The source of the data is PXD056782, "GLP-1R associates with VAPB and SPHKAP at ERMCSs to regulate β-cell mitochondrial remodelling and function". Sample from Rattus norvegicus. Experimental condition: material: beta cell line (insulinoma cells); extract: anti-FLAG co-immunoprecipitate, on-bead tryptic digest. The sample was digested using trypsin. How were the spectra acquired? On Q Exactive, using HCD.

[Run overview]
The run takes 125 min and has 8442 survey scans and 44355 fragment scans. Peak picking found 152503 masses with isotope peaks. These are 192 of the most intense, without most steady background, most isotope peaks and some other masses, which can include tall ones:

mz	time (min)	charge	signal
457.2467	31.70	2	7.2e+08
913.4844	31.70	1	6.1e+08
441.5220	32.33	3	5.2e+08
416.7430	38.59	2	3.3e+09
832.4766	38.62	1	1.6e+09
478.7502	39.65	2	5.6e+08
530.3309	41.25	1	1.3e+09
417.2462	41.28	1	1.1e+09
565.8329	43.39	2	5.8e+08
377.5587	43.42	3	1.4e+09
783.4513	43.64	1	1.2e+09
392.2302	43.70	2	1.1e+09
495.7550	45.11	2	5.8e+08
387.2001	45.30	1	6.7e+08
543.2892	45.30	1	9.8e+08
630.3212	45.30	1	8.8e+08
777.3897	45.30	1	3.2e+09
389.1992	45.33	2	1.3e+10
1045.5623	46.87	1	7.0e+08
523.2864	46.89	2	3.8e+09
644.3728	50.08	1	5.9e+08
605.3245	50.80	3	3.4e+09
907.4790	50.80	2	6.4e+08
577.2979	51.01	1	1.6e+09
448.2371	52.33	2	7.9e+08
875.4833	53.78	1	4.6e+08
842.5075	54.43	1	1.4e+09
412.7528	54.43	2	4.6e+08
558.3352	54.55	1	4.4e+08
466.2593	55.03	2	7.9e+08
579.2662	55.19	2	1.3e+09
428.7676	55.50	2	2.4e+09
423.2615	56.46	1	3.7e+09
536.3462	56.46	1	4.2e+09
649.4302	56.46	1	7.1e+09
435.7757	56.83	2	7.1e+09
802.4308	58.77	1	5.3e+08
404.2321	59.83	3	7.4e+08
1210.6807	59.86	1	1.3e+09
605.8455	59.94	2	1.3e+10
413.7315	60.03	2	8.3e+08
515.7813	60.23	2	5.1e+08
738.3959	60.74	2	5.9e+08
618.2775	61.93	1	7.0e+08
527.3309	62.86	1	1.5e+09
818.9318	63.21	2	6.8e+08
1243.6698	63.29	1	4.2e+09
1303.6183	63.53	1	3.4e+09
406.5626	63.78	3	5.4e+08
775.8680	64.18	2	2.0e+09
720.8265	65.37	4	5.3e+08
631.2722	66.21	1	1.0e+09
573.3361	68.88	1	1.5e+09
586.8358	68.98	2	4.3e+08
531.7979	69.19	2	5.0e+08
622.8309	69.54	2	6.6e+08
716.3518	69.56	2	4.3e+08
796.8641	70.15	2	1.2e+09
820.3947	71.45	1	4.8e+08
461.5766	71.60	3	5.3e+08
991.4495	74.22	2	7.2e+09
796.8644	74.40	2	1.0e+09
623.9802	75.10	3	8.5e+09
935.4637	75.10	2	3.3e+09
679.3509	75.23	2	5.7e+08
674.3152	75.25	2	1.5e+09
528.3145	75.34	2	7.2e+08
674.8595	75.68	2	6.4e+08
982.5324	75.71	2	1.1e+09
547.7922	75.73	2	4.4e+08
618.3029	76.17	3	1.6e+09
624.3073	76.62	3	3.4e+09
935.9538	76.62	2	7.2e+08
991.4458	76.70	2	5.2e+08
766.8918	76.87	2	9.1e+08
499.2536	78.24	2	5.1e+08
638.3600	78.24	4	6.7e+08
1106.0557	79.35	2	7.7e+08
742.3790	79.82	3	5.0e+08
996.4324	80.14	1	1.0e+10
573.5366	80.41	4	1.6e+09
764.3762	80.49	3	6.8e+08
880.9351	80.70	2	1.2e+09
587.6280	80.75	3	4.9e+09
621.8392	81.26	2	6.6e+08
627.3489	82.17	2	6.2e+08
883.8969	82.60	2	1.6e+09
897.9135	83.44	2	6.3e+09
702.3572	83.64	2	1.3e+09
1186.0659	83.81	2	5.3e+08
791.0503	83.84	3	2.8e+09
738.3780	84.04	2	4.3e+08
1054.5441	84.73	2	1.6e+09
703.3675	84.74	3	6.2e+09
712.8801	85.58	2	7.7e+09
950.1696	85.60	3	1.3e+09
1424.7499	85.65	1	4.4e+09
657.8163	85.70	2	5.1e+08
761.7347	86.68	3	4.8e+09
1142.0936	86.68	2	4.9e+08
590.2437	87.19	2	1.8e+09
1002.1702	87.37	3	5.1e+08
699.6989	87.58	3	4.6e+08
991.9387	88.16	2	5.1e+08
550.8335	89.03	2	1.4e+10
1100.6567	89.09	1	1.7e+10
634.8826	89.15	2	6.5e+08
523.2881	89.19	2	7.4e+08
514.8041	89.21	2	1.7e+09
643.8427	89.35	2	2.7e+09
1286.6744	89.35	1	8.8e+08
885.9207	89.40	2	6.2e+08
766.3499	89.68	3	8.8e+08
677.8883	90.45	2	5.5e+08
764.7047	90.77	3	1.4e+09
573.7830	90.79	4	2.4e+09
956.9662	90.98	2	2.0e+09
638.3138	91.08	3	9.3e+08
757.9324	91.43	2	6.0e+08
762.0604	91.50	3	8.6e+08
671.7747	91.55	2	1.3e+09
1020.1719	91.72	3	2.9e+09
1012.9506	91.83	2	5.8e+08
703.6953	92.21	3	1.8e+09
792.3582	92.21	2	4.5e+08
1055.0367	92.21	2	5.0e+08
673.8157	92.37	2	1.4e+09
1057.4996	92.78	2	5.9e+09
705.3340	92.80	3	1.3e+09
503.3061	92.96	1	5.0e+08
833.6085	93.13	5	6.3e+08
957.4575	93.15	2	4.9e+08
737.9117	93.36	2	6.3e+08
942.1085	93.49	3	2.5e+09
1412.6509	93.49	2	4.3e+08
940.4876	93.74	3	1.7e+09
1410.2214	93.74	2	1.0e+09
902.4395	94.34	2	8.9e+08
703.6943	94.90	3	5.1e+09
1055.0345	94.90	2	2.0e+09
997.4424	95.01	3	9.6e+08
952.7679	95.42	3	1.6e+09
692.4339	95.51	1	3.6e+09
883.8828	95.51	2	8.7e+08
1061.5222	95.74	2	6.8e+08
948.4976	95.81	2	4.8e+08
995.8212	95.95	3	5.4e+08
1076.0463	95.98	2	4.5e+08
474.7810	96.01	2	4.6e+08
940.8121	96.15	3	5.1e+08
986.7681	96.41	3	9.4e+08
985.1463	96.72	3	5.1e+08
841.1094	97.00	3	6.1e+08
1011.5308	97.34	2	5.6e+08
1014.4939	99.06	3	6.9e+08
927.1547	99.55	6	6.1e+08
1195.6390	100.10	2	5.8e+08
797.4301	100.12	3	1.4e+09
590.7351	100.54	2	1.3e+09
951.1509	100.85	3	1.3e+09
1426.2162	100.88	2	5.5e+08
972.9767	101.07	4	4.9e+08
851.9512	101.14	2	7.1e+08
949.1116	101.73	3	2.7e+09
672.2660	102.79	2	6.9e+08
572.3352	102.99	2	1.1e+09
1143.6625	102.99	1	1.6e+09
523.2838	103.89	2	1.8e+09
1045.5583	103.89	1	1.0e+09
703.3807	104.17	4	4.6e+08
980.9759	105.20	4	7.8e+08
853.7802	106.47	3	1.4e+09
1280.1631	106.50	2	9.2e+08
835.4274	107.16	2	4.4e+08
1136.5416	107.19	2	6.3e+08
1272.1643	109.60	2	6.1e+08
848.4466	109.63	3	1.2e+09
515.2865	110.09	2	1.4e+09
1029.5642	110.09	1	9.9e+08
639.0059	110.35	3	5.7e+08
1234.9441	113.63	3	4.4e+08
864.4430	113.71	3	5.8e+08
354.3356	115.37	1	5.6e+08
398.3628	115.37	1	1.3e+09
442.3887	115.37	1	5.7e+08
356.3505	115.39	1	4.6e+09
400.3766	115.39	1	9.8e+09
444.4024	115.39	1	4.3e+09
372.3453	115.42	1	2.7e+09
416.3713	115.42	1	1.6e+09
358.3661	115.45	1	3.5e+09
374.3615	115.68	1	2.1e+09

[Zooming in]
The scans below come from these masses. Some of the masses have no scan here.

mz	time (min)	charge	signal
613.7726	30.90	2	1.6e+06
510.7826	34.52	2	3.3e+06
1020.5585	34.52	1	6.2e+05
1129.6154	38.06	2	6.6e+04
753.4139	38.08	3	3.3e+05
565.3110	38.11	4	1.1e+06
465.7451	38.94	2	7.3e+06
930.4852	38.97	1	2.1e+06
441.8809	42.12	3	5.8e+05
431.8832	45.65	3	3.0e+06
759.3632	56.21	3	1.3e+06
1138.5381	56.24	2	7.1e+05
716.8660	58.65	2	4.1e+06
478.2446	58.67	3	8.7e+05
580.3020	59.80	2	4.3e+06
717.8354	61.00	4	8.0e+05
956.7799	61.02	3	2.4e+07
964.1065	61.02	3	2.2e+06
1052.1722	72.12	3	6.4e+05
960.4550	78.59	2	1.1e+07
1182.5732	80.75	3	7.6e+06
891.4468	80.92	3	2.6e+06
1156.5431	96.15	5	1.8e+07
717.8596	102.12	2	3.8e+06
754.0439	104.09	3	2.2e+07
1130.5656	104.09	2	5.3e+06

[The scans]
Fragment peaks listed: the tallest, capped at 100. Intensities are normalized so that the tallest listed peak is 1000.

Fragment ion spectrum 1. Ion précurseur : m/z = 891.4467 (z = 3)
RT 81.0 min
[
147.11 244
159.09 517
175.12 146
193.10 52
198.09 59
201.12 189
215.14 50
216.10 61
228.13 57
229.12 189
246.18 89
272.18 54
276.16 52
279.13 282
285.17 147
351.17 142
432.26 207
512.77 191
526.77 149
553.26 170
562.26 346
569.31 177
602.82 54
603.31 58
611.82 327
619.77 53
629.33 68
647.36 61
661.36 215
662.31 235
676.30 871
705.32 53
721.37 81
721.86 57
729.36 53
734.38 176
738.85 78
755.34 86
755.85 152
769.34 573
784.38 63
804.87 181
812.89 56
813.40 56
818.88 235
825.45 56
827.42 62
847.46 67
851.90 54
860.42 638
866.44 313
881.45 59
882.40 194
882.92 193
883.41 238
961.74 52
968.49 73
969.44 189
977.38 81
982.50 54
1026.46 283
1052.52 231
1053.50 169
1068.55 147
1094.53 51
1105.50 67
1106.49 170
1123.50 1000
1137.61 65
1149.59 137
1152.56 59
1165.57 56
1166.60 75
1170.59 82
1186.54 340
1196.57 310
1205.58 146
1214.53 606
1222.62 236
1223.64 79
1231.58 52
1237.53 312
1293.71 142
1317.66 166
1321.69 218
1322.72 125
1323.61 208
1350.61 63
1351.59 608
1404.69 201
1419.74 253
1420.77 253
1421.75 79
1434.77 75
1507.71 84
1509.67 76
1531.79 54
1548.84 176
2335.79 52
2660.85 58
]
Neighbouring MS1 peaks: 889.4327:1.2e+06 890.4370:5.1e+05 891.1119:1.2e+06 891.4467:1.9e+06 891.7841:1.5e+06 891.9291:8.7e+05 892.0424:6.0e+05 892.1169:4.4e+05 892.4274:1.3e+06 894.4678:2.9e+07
Proposed sequence: QRPGQAVEWIGVINPESGGTDYNGK
Conf.: 70%
Lower-ranked matches: nothing close
Annotation: 147.11 y1, 619.77 y12^2+, 1351.59 y13, 676.30 y13^2+, 1507.71 y15, 1053.50 y20^2+, 285.17 b2, 866.44 b8, 1052.52 b9, 526.77 b9^2+, 1222.62 b11, 611.82 b11^2+, 1321.69 b12, 661.36 b12^2+, 1434.77 b13, 1548.84 b14, 1106.49 y11-H2O, 1205.58 b11-NH3, 602.82 b11-H2O^2+, 603.31 b11-NH3^2+, 1531.79 b14-NH3, 1293.71 a12, 198.09 internal GGT-H2O, 216.10 internal GGT, 159.09 imm(W)

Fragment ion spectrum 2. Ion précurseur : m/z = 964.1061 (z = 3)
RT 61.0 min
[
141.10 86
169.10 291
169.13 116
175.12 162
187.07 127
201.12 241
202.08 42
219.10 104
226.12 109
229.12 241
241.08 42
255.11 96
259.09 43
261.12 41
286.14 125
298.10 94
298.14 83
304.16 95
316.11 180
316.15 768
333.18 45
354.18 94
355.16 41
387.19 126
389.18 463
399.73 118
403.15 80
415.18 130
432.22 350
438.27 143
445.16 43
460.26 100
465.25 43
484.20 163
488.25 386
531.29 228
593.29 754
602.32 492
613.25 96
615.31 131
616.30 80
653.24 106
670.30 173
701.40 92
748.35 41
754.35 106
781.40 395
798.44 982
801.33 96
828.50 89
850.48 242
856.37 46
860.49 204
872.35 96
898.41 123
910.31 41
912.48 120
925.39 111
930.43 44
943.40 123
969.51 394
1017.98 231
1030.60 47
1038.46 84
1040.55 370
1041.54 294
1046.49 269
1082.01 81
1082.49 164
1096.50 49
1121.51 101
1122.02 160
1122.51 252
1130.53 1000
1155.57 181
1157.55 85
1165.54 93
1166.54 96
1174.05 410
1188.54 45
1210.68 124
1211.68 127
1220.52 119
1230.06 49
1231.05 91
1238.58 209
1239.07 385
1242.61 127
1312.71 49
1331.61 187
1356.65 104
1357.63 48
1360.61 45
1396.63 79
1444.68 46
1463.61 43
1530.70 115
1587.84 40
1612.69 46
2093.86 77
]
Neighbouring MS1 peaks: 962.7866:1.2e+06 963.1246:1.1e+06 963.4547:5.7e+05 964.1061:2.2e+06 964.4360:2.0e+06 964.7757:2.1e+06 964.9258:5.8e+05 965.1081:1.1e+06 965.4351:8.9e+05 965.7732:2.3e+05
Proposed sequence: no reliable match

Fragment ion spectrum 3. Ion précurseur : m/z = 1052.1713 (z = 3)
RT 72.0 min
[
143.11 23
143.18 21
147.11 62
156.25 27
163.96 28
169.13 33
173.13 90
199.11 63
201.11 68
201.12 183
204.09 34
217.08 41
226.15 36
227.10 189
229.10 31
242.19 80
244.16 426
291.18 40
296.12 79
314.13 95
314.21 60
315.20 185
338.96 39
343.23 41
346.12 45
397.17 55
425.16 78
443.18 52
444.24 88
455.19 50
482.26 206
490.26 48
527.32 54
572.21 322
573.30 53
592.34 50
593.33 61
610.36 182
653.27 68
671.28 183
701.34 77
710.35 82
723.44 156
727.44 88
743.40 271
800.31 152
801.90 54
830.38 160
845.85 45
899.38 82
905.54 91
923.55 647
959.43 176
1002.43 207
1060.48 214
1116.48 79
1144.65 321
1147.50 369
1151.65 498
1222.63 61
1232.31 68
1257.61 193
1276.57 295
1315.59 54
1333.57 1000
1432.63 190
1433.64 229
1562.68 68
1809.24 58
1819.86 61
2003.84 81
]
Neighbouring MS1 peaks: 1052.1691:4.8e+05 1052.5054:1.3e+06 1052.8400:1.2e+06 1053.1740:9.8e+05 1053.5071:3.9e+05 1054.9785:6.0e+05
Proposed sequence: SILKPSTPVPMPESEEVGESTEEQEEAPK
Conf.: 99%
Lower-ranked matches: nothing close
Annotation: 147.11 y1, 244.16 y2, 315.20 y3, 444.24 y4, 573.30 y5, 701.34 y6, 830.38 y7, 959.43 y8, 1060.48 y9, 1147.50 y10, 1276.57 y11, 1333.57 y12, 1432.63 y13, 2003.84 y18, 1002.43 y18^2+, 1116.48 y20^2+, 201.12 b2, 314.21 b3, 727.44 b7, 923.55 b9, 1151.65 b11, 226.15 y2-H2O, 905.54 b9-H2O, 173.13 a2, 199.11 internal TP, 201.11 internal PM-CO, 217.08 internal ES, 227.10 internal PE, 229.10 internal PM, 242.19 internal LK, 296.12 internal PES-H2O, 314.13 internal PES, 346.12 internal ESE, 443.18 internal PESE, 455.19 internal PMPE, 482.26 internal PSTPV, 572.21 internal PESEE

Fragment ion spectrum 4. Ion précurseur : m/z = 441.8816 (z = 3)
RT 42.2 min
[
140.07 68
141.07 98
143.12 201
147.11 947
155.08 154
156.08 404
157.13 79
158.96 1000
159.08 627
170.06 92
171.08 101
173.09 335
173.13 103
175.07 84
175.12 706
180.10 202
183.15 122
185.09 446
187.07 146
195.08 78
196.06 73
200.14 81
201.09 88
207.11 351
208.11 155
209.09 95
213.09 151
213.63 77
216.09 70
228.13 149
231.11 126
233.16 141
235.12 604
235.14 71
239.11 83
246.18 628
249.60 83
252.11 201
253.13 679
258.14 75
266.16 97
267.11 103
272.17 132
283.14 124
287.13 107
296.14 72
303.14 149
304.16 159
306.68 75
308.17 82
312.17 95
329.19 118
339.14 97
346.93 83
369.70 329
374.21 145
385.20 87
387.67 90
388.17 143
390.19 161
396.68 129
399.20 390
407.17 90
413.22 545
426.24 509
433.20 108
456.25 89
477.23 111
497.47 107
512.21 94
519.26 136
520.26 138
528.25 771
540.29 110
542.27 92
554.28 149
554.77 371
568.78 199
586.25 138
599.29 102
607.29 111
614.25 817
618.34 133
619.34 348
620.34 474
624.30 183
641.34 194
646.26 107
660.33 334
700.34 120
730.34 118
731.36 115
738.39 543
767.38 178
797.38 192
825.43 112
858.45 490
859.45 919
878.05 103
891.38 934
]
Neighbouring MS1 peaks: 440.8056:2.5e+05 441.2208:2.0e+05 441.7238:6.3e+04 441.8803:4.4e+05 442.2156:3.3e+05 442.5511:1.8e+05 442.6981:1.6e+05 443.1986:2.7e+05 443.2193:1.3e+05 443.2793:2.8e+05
Proposed sequence: DPGQTSPLDTHR
Conf.: 99%
Lower-ranked matches: nothing close
Annotation: 175.12 y1, 312.17 y2, 413.22 y3, 207.11 y3^2+, 528.25 y4, 641.34 y5, 738.39 y6, 369.70 y6^2+, 825.43 y7, 213.09 b2, 586.25 b6, 624.30 y5-NH3, 519.26 y9-NH3^2+, 195.08 b2-H2O, 185.09 a2, 283.14 internal PGQ, 287.13 internal GQT

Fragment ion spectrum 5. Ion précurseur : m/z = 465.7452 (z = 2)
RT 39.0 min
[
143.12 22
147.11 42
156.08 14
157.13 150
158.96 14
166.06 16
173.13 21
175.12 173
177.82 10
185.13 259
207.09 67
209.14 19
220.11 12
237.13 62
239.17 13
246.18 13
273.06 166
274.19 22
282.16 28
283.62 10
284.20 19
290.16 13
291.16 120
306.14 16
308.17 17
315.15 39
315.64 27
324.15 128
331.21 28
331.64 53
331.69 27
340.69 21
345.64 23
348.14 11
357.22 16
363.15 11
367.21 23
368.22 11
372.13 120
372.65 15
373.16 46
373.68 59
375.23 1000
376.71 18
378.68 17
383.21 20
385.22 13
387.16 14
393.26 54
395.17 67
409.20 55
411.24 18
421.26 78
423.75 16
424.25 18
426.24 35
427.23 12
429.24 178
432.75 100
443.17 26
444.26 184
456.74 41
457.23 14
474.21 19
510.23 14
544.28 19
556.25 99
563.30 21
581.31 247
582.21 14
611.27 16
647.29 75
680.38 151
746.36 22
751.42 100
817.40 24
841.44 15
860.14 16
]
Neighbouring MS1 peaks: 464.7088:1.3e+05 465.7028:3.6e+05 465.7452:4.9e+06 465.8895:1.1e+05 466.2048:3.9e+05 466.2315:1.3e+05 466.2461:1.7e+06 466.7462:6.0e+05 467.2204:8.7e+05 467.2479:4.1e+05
Proposed sequence: IAVHC[+31.9898]TVR
Conf.: 90%
Lower-ranked matches: nothing close
Annotation: 175.12 y1, 274.19 y2, 375.23 y3, 510.23 y4, 647.29 y5, 324.15 y5^2+, 746.36 y6, 373.68 y6^2+, 817.40 y7, 409.20 y7^2+, 185.13 b2, 284.20 b3, 421.26 b4, 556.25 b5, 357.22 y3-H2O, 315.15 y5-H2O^2+, 157.13 a2, 393.26 a4, 456.74 precursor-H2O^2+, 457.23 precursor-NH3^2+, 209.14 internal VH-CO, 237.13 internal VH, 273.06 internal HC[+31.9898], 308.17 internal AVH, 372.13 internal VHC[+31.9898], 443.17 internal AVHC[+31.9898]

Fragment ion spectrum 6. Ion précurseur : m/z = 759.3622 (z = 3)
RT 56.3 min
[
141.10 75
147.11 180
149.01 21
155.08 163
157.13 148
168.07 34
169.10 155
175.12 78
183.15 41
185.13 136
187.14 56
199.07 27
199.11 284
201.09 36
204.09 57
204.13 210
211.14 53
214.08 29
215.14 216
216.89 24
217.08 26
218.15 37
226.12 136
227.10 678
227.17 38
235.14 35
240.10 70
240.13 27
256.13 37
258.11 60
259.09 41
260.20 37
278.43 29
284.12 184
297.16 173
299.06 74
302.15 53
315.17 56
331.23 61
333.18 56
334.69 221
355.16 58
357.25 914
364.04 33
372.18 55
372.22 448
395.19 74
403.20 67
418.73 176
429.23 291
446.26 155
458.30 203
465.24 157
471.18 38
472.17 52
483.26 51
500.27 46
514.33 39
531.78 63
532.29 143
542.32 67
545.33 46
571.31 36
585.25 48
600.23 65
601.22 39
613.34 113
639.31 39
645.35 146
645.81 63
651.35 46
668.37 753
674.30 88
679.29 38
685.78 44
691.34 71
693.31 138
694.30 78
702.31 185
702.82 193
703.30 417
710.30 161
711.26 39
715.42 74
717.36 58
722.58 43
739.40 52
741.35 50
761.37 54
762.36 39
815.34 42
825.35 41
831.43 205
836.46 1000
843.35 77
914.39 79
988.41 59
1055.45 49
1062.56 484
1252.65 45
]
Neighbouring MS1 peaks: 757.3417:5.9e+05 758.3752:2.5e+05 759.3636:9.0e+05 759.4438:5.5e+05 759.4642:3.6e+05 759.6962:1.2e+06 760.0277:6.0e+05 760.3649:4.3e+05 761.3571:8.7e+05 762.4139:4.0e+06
Proposed sequence: EQSGSEELAGPEPEPAPAQPQK
Conf.: 90%
Lower-ranked matches: nothing close
Annotation: 147.11 y1, 372.22 y3, 571.31 y5, 668.37 y6, 334.69 y6^2+, 739.40 y7, 836.46 y8, 418.73 y8^2+, 483.26 y9^2+, 1062.56 y10, 531.78 y10^2+, 258.11 b2, 988.41 b10, 651.35 y6-NH3, 240.10 b2-H2O, 471.18 b5-H2O, 472.17 b5-NH3, 600.23 b6-H2O, 914.39 b9-NH3, 226.12 internal AGP, 240.13 internal APA, 284.12 internal GPE, 297.16 internal PAQ, 355.16 internal AGPE, 395.19 internal PEPA, 465.24 internal PAPAQ

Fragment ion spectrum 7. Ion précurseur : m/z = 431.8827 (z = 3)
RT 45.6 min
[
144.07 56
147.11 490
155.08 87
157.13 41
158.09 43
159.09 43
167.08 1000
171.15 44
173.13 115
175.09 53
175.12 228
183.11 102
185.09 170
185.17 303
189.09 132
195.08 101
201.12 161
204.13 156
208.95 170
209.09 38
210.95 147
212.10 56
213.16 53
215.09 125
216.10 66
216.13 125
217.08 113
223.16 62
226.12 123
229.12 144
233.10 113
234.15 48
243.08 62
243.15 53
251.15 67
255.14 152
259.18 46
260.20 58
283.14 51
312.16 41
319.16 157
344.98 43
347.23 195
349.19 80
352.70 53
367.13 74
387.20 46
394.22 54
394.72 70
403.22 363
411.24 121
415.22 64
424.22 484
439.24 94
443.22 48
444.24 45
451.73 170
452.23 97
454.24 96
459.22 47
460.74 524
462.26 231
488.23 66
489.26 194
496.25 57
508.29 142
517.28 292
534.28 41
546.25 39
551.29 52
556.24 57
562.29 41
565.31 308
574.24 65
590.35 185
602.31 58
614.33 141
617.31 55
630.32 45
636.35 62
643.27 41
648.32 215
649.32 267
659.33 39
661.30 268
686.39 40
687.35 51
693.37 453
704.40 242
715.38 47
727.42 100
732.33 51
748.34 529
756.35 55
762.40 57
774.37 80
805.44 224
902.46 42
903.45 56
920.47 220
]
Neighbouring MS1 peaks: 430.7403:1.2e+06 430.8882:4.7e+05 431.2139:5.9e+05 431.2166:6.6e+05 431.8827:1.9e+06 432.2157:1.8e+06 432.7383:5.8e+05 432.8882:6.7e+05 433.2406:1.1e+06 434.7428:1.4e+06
Proposed sequence: EMLDTNKDSLK
Conf.: 99%
Lower-ranked matches: nothing close
Annotation: 147.11 y1, 260.20 y2, 347.23 y3, 462.26 y4, 590.35 y5, 704.40 y6, 352.70 y6^2+, 805.44 y7, 403.22 y7^2+, 920.47 y8, 460.74 y8^2+, 517.28 y9^2+, 444.24 y4-H2O, 394.22 y7-H2O^2+, 902.46 y8-H2O, 903.45 y8-NH3, 451.73 y8-H2O^2+, 452.23 y8-NH3^2+, 243.08 b2-H2O, 233.10 a2, 459.22 internal DTNK

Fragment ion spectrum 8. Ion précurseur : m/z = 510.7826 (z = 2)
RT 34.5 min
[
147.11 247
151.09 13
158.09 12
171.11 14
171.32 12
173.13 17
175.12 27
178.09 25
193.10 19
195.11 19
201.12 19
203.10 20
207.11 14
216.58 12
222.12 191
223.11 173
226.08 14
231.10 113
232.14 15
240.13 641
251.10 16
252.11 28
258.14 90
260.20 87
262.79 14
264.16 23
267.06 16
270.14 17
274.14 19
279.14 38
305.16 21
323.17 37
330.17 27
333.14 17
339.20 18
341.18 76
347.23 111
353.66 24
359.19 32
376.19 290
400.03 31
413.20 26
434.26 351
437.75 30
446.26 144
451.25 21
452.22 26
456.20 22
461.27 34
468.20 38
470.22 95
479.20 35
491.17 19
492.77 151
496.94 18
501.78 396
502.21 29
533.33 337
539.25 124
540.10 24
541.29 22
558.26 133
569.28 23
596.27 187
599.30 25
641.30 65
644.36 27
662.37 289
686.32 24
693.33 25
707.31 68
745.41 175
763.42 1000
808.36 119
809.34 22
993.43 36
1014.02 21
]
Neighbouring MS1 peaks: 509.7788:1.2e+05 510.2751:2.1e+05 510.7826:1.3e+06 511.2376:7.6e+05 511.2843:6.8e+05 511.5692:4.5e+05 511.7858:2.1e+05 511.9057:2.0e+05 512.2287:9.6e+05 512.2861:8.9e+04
Proposed sequence: EKTEVSSLK
Conf.: 99%
Lower-ranked matches: nothing close
Annotation: 147.11 y1, 260.20 y2, 347.23 y3, 434.26 y4, 533.33 y5, 662.37 y6, 763.42 y7, 446.26 y8^2+, 258.14 b2, 359.19 b3, 644.36 y6-H2O, 745.41 y7-H2O, 437.75 y8-NH3^2+, 240.13 b2-H2O, 341.18 b3-H2O, 470.22 b4-H2O, 501.78 precursor-H2O^2+, 173.13 internal SL-CO, 201.12 internal SL, 203.10 internal TE-CO, 231.10 internal TE, 274.14 internal VSS, 330.17 internal TEV

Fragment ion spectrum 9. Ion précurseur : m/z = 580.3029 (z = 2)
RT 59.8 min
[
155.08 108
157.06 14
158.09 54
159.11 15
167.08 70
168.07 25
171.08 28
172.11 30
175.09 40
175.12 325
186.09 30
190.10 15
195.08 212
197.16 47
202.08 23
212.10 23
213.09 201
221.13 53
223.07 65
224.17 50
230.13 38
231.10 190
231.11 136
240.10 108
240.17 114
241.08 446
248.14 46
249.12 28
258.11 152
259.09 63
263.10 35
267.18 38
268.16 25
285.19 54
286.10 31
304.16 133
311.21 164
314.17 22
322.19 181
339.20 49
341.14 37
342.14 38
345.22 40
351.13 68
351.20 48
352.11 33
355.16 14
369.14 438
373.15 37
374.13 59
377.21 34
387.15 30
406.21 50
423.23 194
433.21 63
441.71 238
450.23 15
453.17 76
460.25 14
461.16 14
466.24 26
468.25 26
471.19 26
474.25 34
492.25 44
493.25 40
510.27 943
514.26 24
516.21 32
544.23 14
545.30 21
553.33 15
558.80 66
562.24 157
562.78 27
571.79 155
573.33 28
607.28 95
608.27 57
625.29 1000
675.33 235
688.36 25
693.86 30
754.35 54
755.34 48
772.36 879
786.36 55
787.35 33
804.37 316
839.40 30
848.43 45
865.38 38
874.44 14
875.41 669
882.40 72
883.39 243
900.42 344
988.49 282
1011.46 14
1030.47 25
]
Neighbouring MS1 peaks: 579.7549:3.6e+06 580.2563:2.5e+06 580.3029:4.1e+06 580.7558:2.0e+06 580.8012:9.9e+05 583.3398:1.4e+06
Proposed sequence: [+43.0058]-KIAELEEER
Conf.: 90%
Lower-ranked matches: nothing close
Annotation: 175.12 y1, 304.16 y2, 562.24 y4, 675.33 y5, 804.37 y6, 875.41 y7, 988.49 y8, 172.11 b1, 285.19 b2, 493.25 b8^2+, 158.09 y1-NH3, 544.23 y4-H2O, 786.36 y6-H2O, 787.35 y6-NH3, 267.18 b2-H2O, 268.16 b2-NH3, 339.20 b3-NH3, 468.25 b4-NH3, 571.79 precursor-NH3^2+, 314.17 internal IAE

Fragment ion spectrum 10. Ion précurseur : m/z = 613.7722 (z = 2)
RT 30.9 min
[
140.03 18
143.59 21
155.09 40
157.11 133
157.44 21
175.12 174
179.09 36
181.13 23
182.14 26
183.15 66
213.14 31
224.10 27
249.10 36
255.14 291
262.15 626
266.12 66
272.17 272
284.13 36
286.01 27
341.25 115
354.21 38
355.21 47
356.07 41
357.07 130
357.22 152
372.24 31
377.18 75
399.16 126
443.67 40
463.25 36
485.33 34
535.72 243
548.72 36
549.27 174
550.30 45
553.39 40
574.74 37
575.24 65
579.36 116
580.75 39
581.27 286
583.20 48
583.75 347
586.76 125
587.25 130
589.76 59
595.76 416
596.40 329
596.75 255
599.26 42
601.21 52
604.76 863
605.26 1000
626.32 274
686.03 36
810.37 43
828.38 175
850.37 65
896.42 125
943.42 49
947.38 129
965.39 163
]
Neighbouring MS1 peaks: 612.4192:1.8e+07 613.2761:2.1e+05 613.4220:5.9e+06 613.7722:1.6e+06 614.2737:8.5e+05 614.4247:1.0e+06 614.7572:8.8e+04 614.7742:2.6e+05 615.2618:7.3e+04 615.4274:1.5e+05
Proposed sequence: ISRPGDSDDSR and a sodium ion in place of a proton (+21.982 Da), position not fixed by the fragments
Conf.: 90%
Lower-ranked matches: nothing close
Annotation: 175.12 y1, 262.15 y2, 399.16 y3, 601.21 y5, 357.22 b3, 626.32 b6, 828.38 b8, 965.39 b9, 157.11 y1-H2O, 583.20 y5-H2O, 548.72 y10-NH3^2+, 810.37 b8-H2O, 947.38 b9-H2O, 604.76 precursor-H2O^2+, 605.26 precursor-NH3^2+

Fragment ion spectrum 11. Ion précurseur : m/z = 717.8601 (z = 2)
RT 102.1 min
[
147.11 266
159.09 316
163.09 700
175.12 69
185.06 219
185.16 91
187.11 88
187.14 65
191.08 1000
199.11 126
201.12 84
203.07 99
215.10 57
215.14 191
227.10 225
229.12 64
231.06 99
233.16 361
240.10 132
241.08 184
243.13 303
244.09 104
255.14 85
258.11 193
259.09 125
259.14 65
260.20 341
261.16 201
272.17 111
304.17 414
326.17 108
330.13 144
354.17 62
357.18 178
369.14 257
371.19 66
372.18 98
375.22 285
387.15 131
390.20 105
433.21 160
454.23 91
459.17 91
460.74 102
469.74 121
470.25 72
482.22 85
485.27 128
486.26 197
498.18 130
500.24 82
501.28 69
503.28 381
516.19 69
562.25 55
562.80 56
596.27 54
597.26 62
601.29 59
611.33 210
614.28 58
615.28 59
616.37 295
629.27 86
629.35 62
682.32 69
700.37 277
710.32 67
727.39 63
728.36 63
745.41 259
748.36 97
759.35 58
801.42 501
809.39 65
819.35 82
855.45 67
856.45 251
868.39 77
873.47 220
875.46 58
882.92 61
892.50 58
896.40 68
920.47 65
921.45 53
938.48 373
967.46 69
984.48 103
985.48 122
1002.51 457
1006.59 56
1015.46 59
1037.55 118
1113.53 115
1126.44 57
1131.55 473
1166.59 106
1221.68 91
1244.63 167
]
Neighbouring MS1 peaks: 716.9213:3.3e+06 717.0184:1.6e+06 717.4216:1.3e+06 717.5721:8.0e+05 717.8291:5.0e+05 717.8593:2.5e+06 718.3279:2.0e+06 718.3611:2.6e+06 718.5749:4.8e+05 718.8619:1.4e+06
Proposed sequence: [+43.0058]-FLEEQEIQDLK
Conf.: 90%
Lower-ranked matches: nothing close
Annotation: 147.11 y1, 260.20 y2, 375.22 y3, 503.28 y4, 616.37 y5, 745.41 y6, 873.47 y7, 1002.51 y8, 1131.55 y9, 1244.63 y10, 191.08 b1, 304.17 b2, 433.21 b3, 562.25 b4, 819.35 b6, 485.27 y4-H2O, 855.45 y7-H2O, 856.45 y7-NH3, 985.48 y8-NH3, 1113.53 y9-H2O, 163.09 a1, 201.12 internal DL-CO, 215.14 internal LE-CO, 229.12 internal DL, 240.10 internal EQ-H2O, 241.08 internal EE-H2O, 243.13 internal LE, 244.09 internal QD, 258.11 internal EQ, 259.09 internal EE, 354.17 internal LEE-H2O, 357.18 internal IQD, 369.14 internal EEQ-H2O, 371.19 internal QEI, 372.18 internal LEE, 387.15 internal EEQ, 500.24 internal LEEQ, 516.19 internal EEQE

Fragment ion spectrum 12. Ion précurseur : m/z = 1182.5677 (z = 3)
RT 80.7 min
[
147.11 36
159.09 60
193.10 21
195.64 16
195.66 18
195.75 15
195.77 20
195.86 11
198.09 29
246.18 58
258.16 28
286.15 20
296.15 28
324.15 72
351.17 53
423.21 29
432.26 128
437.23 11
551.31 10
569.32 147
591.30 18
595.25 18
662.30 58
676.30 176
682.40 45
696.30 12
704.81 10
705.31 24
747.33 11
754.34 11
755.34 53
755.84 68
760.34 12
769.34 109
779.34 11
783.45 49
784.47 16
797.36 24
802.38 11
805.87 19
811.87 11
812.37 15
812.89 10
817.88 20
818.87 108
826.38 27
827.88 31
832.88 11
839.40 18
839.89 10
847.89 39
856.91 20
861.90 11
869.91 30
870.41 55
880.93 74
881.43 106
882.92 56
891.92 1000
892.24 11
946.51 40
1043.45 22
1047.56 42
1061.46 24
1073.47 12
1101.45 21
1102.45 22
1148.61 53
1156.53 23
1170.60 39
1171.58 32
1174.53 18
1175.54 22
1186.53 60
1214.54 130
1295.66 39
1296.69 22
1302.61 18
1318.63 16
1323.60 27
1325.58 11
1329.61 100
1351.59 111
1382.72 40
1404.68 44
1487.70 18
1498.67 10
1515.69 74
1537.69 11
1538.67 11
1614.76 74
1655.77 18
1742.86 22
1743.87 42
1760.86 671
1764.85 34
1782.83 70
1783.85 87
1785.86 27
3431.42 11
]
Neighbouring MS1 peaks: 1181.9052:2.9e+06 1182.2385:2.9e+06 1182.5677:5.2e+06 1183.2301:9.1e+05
Proposed sequence: DSLRMAIMVQSPMFDGKVPHWYHFSCFWK picked at isotope +2
Conf.: 50%
Lower-ranked matches: nothing close
Annotation: 147.11 y1, 1537.69 y11, 769.34 y11^2+, 818.87 y12^2+, 1764.85 y13, 882.92 y13^2+, 1156.53 y18^2+, 1614.76 y26^2+, 861.90 b15^2+, 760.34 y11-H2O^2+, 159.09 imm(W)

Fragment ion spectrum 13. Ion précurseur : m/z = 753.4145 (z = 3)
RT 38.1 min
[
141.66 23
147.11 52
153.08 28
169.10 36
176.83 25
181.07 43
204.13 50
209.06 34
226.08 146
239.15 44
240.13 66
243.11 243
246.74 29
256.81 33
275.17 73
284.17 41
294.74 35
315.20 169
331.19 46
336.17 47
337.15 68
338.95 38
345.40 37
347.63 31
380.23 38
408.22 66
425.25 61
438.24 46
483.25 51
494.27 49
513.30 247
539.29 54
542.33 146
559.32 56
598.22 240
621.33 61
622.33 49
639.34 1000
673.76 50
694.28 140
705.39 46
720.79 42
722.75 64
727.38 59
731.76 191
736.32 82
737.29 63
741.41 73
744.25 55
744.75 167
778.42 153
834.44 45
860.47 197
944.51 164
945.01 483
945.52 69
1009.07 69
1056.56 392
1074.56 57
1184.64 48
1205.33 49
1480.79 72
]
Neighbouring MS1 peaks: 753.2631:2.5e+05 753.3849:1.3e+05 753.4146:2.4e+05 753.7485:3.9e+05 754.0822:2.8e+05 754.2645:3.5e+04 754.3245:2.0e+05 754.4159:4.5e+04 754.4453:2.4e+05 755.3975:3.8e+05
Proposed sequence: NQKPAPAAPAQKPGTSTAPAVAGK
Conf.: 90%
Lower-ranked matches: nothing close
Annotation: 147.11 y1, 204.13 y2, 275.17 y3, 542.33 y6, 1056.56 y12, 1184.64 y13, 1480.79 y16, 860.47 y19^2+, 944.51 y21^2+, 243.11 b2, 539.29 b5, 778.42 b8, 438.24 b9^2+, 1074.56 b11, 226.08 b2-NH3, 240.13 internal APA, 408.22 internal PAPAA

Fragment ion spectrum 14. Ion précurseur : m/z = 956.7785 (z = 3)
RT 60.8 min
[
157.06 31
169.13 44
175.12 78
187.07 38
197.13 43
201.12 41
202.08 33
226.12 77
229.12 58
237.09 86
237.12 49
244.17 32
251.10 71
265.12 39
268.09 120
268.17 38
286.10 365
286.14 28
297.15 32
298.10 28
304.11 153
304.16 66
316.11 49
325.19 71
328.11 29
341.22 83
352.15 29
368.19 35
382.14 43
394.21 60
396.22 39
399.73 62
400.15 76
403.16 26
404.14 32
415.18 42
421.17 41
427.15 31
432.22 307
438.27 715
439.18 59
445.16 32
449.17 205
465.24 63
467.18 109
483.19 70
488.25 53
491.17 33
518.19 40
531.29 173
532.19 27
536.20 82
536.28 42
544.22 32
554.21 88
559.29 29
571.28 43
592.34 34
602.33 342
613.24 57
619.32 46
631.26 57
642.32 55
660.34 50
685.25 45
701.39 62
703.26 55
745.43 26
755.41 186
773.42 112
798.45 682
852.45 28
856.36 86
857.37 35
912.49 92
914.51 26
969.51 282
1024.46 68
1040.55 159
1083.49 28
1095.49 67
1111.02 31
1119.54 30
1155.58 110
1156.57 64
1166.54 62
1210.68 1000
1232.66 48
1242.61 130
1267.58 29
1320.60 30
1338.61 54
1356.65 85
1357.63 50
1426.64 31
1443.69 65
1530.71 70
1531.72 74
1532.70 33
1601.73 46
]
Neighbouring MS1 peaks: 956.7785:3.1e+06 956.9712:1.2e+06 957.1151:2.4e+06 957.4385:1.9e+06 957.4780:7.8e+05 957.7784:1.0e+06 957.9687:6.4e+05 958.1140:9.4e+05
Proposed sequence: VEGEESPAGPAAATASSNSDAGNPVAVQER
Conf.: 99%
Lower-ranked matches: nothing close
Annotation: 175.12 y1, 304.16 y2, 432.22 y3, 531.29 y4, 602.33 y5, 701.39 y6, 798.45 y7, 399.73 y7^2+, 912.49 y8, 969.51 y9, 1040.55 y10, 1155.58 y11, 1242.61 y12, 1356.65 y13, 1443.69 y14, 1530.71 y15, 1601.73 y16, 1119.54 y24^2+, 1320.60 y28^2+, 229.12 b2, 286.14 b3, 415.18 b4, 544.22 b5, 631.26 b6, 856.36 b9, 1024.46 b11, 1095.49 b12, 1166.54 b13, 1267.58 b14, 1338.61 b15, 1426.64 y14-NH3, 1111.02 y24-NH3^2+, 613.24 b6-H2O, 201.12 a2, 226.12 internal PAG, 268.17 internal PVA, 297.15 internal AGPA, 298.10 internal EGE-H2O, 316.11 internal EGE, 368.19 internal GNPV, 394.21 internal PAGPA, 445.16 internal EGEE, 465.24 internal PAGPAA, 1531.72 y15 13C

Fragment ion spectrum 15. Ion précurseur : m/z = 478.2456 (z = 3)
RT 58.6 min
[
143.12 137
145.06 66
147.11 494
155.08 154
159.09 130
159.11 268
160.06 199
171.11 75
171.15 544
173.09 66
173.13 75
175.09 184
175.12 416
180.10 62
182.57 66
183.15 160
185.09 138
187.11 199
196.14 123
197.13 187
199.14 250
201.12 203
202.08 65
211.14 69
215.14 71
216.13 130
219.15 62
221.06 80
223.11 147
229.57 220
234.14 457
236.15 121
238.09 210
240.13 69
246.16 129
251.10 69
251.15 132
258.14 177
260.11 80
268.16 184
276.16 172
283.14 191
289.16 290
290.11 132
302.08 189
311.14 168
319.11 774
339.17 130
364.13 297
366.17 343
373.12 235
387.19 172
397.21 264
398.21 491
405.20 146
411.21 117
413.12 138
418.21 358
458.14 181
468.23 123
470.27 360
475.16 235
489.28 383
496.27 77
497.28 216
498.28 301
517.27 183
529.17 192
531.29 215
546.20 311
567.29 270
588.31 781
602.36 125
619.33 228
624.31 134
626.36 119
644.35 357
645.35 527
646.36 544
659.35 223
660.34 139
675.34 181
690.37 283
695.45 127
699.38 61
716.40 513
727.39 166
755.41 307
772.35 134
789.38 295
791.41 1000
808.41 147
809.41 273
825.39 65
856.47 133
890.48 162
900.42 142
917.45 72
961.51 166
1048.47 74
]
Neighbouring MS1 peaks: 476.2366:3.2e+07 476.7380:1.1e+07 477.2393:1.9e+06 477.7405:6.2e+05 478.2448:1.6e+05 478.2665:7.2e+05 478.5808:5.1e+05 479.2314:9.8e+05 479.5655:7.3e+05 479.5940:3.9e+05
Proposed sequence: VVSVMQNSGLENR
Conf.: 99%
Lower-ranked matches: nothing close
Annotation: 175.12 y1, 289.16 y2, 418.21 y3, 531.29 y4, 588.31 y5, 675.34 y6, 789.38 y7, 917.45 y8, 1048.47 y9, 199.14 b2, 644.35 b6, 772.35 y7-NH3, 900.42 y8-NH3, 268.16 b3-H2O, 171.15 a2, 240.13 internal SGL-H2O, 258.14 internal SGL, 387.19 internal SGLE

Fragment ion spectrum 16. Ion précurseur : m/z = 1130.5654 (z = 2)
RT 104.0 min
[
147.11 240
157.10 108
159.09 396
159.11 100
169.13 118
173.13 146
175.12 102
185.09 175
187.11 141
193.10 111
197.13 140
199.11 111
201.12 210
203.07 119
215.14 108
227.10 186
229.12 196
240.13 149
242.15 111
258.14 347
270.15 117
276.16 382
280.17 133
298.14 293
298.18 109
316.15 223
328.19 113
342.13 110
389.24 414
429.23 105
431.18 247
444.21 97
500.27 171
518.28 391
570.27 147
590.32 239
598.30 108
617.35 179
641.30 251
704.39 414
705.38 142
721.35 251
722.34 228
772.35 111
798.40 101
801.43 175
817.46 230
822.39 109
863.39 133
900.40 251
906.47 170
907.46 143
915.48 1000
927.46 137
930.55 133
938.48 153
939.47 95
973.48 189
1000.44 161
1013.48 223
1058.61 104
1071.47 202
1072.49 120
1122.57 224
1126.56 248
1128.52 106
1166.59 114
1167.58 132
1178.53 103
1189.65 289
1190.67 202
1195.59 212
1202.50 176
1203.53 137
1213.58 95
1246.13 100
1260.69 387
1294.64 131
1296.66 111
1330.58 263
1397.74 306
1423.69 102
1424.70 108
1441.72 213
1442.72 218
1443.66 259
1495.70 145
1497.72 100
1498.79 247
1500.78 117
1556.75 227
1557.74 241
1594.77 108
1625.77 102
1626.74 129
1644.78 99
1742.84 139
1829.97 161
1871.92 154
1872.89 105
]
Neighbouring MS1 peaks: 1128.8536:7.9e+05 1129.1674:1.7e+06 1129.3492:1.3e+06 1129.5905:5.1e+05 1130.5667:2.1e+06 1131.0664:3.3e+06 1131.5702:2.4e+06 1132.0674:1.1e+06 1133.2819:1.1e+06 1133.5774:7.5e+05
Proposed sequence: DSLDPSFTHAMQLLSVEIEK
Conf.: 99%
Lower-ranked matches: nothing close
Annotation: 147.11 y1, 276.16 y2, 389.24 y3, 518.28 y4, 617.35 y5, 704.39 y6, 817.46 y7, 930.55 y8, 1058.61 y9, 1189.65 y10, 1260.69 y11, 1397.74 y12, 1498.79 y13, 1829.97 y16, 915.48 y16^2+, 203.07 b2, 316.15 b3, 431.18 b4, 863.39 b8, 1000.44 b9, 1071.47 b10, 1202.50 b11, 1330.58 b12, 1443.66 b13, 722.34 b13^2+, 1556.75 b14, 822.39 b15^2+, 1742.84 b16, 258.14 y2-H2O, 500.27 y4-H2O, 906.47 y16-H2O^2+, 298.14 b3-H2O, 1625.77 b15-H2O, 1626.74 b15-NH3, 927.46 b17-H2O^2+, 157.10 internal PS-CO, 159.11 internal SV-CO, 173.13 internal SL-CO, 185.09 internal PS, 187.11 internal SV, 201.12 internal SL, 229.12 internal LD, 242.15 internal QL, 570.27 internal PSFTH, 641.30 internal PSFTHA, 1557.74 b14 13C

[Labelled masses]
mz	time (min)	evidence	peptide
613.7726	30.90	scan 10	ISRPGDSDDSR + a sodium ion in place of a proton (+21.982 Da) (site open)
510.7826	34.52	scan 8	EKTEVSSLK
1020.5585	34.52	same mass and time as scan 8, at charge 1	EKTEVSSLK
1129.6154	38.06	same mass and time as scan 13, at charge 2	NQKPAPAAPAQKPGTSTAPAVAGK
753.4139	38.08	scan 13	NQKPAPAAPAQKPGTSTAPAVAGK
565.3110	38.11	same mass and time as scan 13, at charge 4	NQKPAPAAPAQKPGTSTAPAVAGK
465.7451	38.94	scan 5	IAVHC[+31.9898]TVR
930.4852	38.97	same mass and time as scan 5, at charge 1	IAVHC[+31.9898]TVR
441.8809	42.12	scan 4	DPGQTSPLDTHR
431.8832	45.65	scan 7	EMLDTNKDSLK
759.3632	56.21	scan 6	EQSGSEELAGPEPEPAPAQPQK
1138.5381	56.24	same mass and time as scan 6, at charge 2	EQSGSEELAGPEPEPAPAQPQK
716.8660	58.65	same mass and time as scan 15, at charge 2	VVSVMQNSGLENR
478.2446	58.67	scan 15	VVSVMQNSGLENR
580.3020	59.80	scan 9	[+43.0058]-KIAELEEER
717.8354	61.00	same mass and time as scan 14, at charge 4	VEGEESPAGPAAATASSNSDAGNPVAVQER
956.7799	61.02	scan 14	VEGEESPAGPAAATASSNSDAGNPVAVQER
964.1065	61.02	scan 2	no label
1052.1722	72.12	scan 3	SILKPSTPVPMPESEEVGESTEEQEEAPK
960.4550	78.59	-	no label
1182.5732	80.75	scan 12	DSLRMAIMVQSPMFDGKVPHWYHFSCFWK picked at isotope +2 (only a guess)
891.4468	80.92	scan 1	QRPGQAVEWIGVINPESGGTDYNGK (uncertain)
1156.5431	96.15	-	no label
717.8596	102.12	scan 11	[+43.0058]-FLEEQEIQDLK
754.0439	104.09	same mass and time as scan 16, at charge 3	DSLDPSFTHAMQLLSVEIEK
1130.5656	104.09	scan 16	DSLDPSFTHAMQLLSVEIEK